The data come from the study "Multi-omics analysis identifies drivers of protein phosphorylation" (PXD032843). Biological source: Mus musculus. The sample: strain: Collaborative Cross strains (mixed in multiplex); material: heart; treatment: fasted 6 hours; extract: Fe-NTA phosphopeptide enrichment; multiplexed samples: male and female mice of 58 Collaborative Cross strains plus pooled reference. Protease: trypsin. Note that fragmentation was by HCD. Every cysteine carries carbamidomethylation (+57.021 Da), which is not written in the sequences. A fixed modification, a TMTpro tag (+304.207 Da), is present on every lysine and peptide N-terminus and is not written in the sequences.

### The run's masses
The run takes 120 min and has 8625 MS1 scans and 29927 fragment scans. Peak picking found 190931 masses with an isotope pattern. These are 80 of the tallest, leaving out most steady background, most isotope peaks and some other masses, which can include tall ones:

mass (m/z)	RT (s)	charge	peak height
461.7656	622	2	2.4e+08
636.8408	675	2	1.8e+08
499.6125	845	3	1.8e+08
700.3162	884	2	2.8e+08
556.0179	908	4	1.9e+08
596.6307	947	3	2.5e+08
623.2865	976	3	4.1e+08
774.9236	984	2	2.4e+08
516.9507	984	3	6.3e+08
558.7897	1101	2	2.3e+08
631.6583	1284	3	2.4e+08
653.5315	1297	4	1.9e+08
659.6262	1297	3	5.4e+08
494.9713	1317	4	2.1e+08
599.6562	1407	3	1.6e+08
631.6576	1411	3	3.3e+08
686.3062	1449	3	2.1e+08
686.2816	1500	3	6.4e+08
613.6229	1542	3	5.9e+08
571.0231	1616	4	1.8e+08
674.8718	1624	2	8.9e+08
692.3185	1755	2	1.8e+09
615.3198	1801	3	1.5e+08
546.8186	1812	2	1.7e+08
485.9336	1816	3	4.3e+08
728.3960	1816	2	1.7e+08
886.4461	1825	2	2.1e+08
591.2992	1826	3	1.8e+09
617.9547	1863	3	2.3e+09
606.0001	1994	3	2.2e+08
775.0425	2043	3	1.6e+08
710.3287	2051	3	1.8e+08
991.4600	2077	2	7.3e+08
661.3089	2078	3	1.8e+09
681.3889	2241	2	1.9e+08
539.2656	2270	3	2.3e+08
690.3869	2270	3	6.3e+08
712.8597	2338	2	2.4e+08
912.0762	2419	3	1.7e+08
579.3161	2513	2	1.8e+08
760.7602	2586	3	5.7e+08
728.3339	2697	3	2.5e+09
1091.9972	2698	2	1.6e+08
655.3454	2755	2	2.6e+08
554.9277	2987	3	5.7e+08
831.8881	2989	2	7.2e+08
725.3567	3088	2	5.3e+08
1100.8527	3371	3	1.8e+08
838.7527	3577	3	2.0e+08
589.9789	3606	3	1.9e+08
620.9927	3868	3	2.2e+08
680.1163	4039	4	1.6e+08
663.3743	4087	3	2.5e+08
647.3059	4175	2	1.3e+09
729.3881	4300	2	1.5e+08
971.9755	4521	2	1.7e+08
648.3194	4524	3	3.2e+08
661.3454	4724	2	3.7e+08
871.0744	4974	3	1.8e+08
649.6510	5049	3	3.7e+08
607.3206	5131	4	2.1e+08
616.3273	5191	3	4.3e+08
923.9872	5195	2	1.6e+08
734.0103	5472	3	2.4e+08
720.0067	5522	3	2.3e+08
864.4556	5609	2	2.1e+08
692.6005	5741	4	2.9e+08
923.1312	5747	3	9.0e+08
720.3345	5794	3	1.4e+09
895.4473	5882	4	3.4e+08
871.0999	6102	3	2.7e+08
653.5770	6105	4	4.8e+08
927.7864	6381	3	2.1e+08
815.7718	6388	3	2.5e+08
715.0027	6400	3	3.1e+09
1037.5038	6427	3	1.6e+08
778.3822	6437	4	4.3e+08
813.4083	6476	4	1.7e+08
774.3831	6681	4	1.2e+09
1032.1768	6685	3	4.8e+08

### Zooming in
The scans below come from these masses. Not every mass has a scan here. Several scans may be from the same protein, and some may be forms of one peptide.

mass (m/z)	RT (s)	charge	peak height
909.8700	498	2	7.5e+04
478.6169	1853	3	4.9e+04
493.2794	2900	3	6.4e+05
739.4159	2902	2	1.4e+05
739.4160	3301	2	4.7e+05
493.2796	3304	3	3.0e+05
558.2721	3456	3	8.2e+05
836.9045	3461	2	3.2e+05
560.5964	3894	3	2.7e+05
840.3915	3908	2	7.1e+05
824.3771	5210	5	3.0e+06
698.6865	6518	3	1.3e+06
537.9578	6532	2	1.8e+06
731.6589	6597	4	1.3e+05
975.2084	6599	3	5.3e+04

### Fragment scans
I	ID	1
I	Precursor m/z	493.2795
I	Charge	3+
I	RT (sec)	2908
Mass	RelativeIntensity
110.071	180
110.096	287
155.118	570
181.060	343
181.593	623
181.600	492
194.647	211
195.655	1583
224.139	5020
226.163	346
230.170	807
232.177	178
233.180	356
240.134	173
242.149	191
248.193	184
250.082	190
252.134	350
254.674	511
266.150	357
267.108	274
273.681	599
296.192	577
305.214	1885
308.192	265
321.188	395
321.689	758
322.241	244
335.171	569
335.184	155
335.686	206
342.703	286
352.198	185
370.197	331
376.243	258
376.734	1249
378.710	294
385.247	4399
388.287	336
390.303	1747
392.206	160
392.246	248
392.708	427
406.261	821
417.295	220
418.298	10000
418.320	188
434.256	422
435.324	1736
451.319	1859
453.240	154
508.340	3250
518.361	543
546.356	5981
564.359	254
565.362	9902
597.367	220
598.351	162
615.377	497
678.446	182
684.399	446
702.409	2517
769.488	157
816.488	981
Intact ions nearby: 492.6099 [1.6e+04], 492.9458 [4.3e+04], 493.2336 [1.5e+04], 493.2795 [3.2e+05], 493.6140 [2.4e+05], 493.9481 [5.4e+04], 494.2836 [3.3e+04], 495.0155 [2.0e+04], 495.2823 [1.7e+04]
First choice: IQS[Phospho]SLGGK
Confidence: 90%
Could also be: IQSS[Phospho]LGGK (confidence 10%)
Peak identities for the first candidate:
226.163,y1 2+
254.674,y2 2+
305.214,cleaved tag
390.303,a1
418.298,b1
451.319,y1
508.340,y2
518.361,a2
546.356,b2
565.362,y3
615.377,b3-H3PO4
678.446,y4
702.409,b4-H3PO4

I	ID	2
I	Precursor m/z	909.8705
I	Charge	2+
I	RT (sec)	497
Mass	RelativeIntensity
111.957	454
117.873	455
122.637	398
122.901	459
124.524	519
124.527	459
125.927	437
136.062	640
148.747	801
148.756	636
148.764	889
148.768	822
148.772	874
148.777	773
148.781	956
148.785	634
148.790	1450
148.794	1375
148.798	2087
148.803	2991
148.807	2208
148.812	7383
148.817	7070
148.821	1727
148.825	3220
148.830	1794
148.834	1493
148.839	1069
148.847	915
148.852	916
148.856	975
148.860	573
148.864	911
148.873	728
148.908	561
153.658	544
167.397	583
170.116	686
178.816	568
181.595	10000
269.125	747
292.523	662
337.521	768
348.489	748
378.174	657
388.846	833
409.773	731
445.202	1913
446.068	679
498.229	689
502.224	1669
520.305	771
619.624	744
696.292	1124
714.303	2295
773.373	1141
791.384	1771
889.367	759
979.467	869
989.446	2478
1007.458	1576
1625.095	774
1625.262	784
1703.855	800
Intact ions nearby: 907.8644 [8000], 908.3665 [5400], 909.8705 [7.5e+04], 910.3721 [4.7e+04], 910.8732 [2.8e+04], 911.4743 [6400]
First choice: SQSS[Phospho]DSEPDGPGGQS
Confidence: 40%
Could also be: SQS[Phospho]SDSEPDGPGGQS (confidence 30%); SQSSDS[Phospho]EPDGPGGQS (confidence 15%)
Peak identities for the first candidate:
445.202,y5
502.224,y6
520.305,b2
696.292,y8-H2O
714.303,y8
791.384,b5-H3PO4
889.367,b5
1007.458,b7-H3PO4

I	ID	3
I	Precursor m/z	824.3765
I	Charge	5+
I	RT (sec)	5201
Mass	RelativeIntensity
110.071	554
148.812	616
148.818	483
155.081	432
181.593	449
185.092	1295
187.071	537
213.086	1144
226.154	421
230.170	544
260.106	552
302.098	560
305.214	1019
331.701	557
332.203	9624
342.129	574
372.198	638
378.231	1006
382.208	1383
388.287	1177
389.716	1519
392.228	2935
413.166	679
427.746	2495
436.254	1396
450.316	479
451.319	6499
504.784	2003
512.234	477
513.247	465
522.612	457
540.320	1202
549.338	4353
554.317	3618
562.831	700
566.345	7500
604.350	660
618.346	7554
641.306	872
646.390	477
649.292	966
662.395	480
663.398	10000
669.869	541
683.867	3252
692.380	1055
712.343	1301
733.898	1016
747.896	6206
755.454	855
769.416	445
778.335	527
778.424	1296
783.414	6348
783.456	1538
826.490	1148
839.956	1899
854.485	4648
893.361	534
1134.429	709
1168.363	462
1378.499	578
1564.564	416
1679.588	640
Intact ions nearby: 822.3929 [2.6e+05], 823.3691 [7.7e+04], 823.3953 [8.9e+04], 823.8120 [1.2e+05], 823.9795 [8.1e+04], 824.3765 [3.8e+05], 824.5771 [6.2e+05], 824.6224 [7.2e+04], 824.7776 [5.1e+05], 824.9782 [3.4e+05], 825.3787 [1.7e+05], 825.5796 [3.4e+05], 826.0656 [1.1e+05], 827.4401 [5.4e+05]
First choice: MLPHAPGVQMQAIPEDAVHEDS[Phospho]GDEDGEDPDK
Confidence: 99%
Could also be: nothing close
Peak identities:
110.071,imm. H
155.081,PG internal
185.092,DP-CO internal
187.071,DA internal
213.086,DP internal
260.106,QM internal
302.098,GDE internal
305.214,cleaved tag
332.203,y3 2+
342.129,PED internal
382.208,PGVQ internal
389.716,y4 2+
392.228,b4 2+
413.166,PEDA internal
427.746,b5 2+
436.254,b1
451.319,y1
504.784,b7 2+
512.234,PEDAV internal
513.247,PGVQM internal
549.338,b2
554.317,b8 2+
566.345,y2
618.346,b9 2+
641.306,PGVQMQ internal
646.390,b3
649.292,PEDAVH internal
663.398,y3
683.867,b10 2+
747.896,b11 2+
755.454,a4
778.424,y4
783.414,b12 2+
783.456,b4
826.490,a5
839.956,b13 2+
854.485,b5

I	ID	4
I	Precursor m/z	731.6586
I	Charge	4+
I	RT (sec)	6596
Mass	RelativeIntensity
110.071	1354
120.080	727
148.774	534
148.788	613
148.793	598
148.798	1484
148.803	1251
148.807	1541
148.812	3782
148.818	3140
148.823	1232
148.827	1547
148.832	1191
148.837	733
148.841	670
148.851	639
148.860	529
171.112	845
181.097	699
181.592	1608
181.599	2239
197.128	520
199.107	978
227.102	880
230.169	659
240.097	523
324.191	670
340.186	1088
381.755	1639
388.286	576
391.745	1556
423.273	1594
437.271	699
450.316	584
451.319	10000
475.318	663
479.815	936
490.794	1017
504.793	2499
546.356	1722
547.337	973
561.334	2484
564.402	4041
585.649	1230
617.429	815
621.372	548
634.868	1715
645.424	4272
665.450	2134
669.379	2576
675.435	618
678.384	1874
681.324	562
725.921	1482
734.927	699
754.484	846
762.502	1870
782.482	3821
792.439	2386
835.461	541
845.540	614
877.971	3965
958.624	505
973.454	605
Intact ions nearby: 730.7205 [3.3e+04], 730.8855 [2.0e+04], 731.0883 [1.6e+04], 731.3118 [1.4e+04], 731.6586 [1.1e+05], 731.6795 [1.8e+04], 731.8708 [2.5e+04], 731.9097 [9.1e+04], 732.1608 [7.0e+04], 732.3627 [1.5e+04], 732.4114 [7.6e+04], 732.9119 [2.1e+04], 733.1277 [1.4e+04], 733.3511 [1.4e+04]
First choice: GIAVHPELFSIDNGLLT[Phospho]PTLK
Confidence: 99%
Could also be: nothing close
Peak identities:
110.071,imm. H
120.080,imm. F
171.112,AV internal
181.097,PT-H2O internal
199.107,PT internal
227.102,PE internal
340.186,PEL internal
381.755,y4 2+
391.745,b5 2+
423.273,y5-H3PO4 2+
451.319,y1
475.318,b2
479.815,y6-H3PO4 2+
504.793,b7 2+
546.356,b3
561.334,b8 2+
564.402,y2
617.429,a4
634.868,b9 2+
645.424,b4
665.450,y3
669.379,b10-H2O 2+
678.384,b10 2+
725.921,b11-H2O 2+
734.927,b11 2+
754.484,a5
762.502,y4
782.482,b5
792.439,b12 2+
845.540,y5-H3PO4
877.971,b14 2+
958.624,y6-H3PO4

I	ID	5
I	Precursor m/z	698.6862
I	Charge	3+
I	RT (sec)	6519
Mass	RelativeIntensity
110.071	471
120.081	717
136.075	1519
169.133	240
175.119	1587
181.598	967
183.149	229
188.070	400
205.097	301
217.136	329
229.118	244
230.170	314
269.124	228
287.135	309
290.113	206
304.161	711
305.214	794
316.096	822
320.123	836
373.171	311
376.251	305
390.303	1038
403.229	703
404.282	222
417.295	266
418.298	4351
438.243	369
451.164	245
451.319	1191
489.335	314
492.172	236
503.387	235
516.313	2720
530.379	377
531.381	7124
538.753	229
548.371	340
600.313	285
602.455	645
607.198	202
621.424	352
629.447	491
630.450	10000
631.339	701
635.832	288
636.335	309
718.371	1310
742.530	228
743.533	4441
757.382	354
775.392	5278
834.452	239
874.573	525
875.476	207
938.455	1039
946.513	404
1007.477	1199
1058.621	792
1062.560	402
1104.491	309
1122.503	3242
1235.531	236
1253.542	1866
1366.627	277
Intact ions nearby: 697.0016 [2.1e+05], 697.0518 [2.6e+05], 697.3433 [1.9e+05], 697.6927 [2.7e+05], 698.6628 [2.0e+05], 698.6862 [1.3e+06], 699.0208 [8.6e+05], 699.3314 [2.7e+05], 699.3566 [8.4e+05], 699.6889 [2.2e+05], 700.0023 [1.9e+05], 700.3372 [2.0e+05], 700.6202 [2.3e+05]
First choice: IIVIMDS[Phospho]YGSDLVER
Confidence: 99%
Could also be: nothing close
Peak identities:
136.075,imm. Y
175.119,y1
229.118,DL internal
287.135,y2-NH3
304.161,y2
305.214,cleaved tag
373.171,GSDL internal
390.303,a1
403.229,y3
418.298,b1
503.387,a2
516.313,y4
531.381,b2
602.455,a3
630.450,b3
631.339,y5
718.371,y6
743.533,b4
757.382,y7-H2O
775.392,y7
874.573,b5
938.455,y8
1007.477,y9-H3PO4
1058.621,b7-H3PO4
1122.503,y10-H3PO4
1253.542,y11-H3PO4
1366.627,y12-H3PO4

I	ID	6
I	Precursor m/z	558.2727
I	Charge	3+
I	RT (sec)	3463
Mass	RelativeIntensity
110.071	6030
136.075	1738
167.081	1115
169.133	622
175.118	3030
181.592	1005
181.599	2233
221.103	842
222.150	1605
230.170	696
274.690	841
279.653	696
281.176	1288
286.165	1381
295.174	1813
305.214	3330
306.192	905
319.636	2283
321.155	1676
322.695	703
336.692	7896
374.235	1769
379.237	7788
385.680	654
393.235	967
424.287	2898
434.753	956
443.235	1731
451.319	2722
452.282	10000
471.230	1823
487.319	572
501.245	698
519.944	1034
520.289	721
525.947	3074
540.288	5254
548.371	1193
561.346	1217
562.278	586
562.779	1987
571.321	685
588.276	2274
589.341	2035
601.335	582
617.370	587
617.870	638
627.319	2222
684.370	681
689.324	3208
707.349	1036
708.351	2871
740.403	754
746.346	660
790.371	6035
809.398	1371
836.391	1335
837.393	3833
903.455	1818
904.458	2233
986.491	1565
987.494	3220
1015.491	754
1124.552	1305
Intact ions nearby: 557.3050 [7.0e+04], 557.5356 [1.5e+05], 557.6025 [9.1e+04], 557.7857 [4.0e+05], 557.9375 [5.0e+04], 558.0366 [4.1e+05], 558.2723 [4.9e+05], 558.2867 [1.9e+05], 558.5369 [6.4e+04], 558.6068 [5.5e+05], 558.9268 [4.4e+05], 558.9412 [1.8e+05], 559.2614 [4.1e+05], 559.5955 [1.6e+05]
First choice: FHT[Phospho]ITTSYYR
Confidence: 99%
Could also be: nothing close
Peak identities:
110.071,imm. H
136.075,imm. Y
175.118,y1
295.174,b2 2+
305.214,cleaved tag
321.155,y2-NH3
336.692,b3-H3PO4 2+
385.680,b3 2+
393.235,b4-H3PO4 2+
424.287,a1
452.282,b1
501.245,y3
561.346,a2
562.278,y9-H3PO4 2+
588.276,y4
589.341,b2
689.324,y5
790.371,y6
903.455,y7
986.491,y8-H3PO4

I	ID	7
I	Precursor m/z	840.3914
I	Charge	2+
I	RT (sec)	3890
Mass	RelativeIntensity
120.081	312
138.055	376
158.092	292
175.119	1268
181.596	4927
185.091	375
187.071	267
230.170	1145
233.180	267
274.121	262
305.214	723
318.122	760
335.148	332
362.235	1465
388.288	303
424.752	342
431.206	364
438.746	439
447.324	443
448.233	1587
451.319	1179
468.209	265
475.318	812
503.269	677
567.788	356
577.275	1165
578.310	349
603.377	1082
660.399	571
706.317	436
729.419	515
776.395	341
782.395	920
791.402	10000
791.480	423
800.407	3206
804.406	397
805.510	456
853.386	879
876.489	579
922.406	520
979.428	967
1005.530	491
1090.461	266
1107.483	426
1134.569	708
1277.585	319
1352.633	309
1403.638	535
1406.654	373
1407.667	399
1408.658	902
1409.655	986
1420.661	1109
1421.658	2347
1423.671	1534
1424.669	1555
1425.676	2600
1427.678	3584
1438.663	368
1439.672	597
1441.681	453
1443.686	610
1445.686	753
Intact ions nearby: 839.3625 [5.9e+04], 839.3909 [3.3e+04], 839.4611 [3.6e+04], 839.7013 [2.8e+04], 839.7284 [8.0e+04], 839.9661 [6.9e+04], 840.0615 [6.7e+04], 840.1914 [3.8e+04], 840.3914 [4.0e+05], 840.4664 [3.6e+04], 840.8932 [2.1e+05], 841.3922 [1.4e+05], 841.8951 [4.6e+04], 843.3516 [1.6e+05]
First choice: GLQGS[Phospho]FEELCR
Confidence: 99%
Could also be: nothing close
Peak identities:
120.081,imm. F
158.092,y1-NH3
175.119,y1
274.121,LC internal
305.214,cleaved tag
318.122,y2-NH3
335.148,y2
362.235,b1
431.206,y3-NH3
447.324,a2
448.233,y3
475.318,b2
577.275,y4
603.377,b3
660.399,b4
706.317,y5
729.419,b5-H3PO4
791.402,precursor-H3PO4 2+
853.386,y6
876.489,b6-H3PO4
922.406,y7-H3PO4
979.428,y8-H3PO4
1005.530,b7-H3PO4
1107.483,y9-H3PO4
1134.569,b8-H3PO4

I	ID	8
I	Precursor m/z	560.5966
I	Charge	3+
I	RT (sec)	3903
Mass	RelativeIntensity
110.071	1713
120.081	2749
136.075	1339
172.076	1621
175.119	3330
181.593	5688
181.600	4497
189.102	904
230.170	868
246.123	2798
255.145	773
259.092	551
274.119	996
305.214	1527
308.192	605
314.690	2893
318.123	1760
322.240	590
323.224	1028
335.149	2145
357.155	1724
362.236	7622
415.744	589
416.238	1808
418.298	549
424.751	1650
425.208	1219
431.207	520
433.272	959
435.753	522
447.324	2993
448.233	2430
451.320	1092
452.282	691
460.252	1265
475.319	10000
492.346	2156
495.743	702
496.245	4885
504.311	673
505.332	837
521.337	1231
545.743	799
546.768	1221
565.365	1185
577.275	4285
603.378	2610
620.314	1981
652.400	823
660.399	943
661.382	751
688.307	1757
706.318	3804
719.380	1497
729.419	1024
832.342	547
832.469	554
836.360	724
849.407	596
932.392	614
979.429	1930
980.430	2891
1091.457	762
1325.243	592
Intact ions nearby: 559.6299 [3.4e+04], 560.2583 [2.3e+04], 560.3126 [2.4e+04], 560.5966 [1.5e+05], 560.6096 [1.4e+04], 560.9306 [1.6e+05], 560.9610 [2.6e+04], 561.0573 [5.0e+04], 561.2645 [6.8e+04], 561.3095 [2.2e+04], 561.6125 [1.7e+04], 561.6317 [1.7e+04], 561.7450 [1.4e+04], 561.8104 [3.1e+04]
The same neutral mass as scan 7, in a different charge state and at about the same time. Recurring here: that scan's b2, b3, b4, y1, y2, y3, y4 and y5.
First choice: GLQGS[Phospho]FEELCR
Confidence: 99%
Could also be: nothing close
Peak identities:
120.081,imm. F
175.119,y1
259.092,EE internal
305.214,cleaved tag
318.123,y2-NH3
335.149,y2
362.236,b1
431.207,y3-NH3
447.324,a2
448.233,y3
475.319,b2
577.275,y4
603.378,b3
660.399,b4
688.307,y5-H2O
706.318,y5
729.419,b5-H3PO4
836.360,y6-NH3
979.429,y8-H3PO4

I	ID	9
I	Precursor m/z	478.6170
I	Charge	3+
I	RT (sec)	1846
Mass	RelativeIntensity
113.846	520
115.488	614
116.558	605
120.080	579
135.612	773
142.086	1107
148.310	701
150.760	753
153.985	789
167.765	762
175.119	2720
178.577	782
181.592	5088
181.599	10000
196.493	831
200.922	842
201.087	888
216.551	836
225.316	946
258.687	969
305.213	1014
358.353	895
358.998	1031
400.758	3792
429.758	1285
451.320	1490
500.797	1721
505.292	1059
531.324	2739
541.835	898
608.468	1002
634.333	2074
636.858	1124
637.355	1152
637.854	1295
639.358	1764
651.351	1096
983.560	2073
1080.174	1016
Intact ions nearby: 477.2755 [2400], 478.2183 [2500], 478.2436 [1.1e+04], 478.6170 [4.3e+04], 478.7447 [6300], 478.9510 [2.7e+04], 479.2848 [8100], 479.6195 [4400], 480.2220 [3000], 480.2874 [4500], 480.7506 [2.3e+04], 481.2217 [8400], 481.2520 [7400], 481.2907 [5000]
First choice: EAELRSGIVR
Confidence: 85%
Could also be: nothing close
Peak identities:
175.119,y1
305.213,cleaved tag
400.758,y7 2+
500.797,y9 2+
505.292,b2
531.324,y5
634.333,b3
983.560,y9-NH3

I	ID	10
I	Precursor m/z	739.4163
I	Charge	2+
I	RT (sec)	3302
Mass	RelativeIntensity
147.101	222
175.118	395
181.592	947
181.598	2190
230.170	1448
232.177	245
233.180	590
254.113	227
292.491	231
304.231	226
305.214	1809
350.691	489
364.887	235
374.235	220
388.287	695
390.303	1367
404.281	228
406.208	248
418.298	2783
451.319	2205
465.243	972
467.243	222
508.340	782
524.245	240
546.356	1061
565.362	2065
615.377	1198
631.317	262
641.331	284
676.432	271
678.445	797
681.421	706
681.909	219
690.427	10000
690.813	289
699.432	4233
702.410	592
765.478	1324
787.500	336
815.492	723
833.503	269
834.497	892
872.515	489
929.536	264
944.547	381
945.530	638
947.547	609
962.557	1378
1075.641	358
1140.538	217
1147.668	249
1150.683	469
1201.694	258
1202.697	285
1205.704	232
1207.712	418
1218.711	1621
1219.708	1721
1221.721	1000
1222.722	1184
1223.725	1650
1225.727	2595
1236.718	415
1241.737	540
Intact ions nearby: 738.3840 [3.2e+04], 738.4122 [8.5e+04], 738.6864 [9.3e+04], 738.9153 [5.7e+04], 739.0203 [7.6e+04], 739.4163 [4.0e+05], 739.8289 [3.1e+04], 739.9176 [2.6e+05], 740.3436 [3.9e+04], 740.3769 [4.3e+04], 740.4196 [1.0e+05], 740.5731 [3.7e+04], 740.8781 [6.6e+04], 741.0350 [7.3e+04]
The same neutral mass as scan 1, in a different charge state, but 7 min later. Recurring here: that scan's b1, b2, y1, y2, y3 and y4.
First choice: IQS[Phospho]SLGGK
Confidence: 95%
Could also be: nothing close
Peak identities:
305.214,cleaved tag
374.235,y5-H2O 2+
390.303,a1
418.298,b1
451.319,y1
508.340,y2
546.356,b2
565.362,y3
615.377,b3-H3PO4
678.445,y4
690.427,precursor-H3PO4 2+
702.410,b4-H3PO4
765.478,y5
815.492,b5-H3PO4
834.497,y6-H3PO4
872.515,b6-H3PO4
929.536,b7-H3PO4
962.557,y7-H3PO4

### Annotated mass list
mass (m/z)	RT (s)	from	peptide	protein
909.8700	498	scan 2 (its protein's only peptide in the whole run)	SQSS[Phospho]DSEPDGPGGQS (site uncertain)	Cybc1 (rests on one peptide)
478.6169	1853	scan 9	EAELRSGIVR	Acsl1
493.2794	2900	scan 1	IQS[Phospho]SLGGK (site uncertain)	Acsl1
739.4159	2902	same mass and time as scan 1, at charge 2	IQS[Phospho]SLGGK (site uncertain)	Acsl1
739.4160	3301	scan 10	IQS[Phospho]SLGGK	Acsl1
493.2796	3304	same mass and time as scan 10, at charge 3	IQS[Phospho]SLGGK	Acsl1
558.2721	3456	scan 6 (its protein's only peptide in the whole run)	FHT[Phospho]ITTSYYR	Rab10 (rests on one peptide)
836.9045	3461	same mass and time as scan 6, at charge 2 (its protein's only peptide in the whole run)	FHT[Phospho]ITTSYYR	Rab10 (rests on one peptide)
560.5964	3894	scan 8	GLQGS[Phospho]FEELCR	Acsl1
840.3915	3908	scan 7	GLQGS[Phospho]FEELCR	Acsl1
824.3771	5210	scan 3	MLPHAPGVQMQAIPEDAVHEDS[Phospho]GDEDGEDPDK	Hdac2
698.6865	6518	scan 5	IIVIMDS[Phospho]YGSDLVER	Acsl1
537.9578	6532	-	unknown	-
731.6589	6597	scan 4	GIAVHPELFSIDNGLLT[Phospho]PTLK	Acsl1
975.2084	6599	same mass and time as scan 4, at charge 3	GIAVHPELFSIDNGLLT[Phospho]PTLK	Acsl1

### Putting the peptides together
- Scans 1, 4, 5, 7, 8, 9 and 10: 5 peptides of Long-chain-fatty-acid--CoA ligase 1 (Acsl1, P41216). These scans cover residues 224-238, 399-408, 421-428, 617-627 and 656-676 of its 699 residues.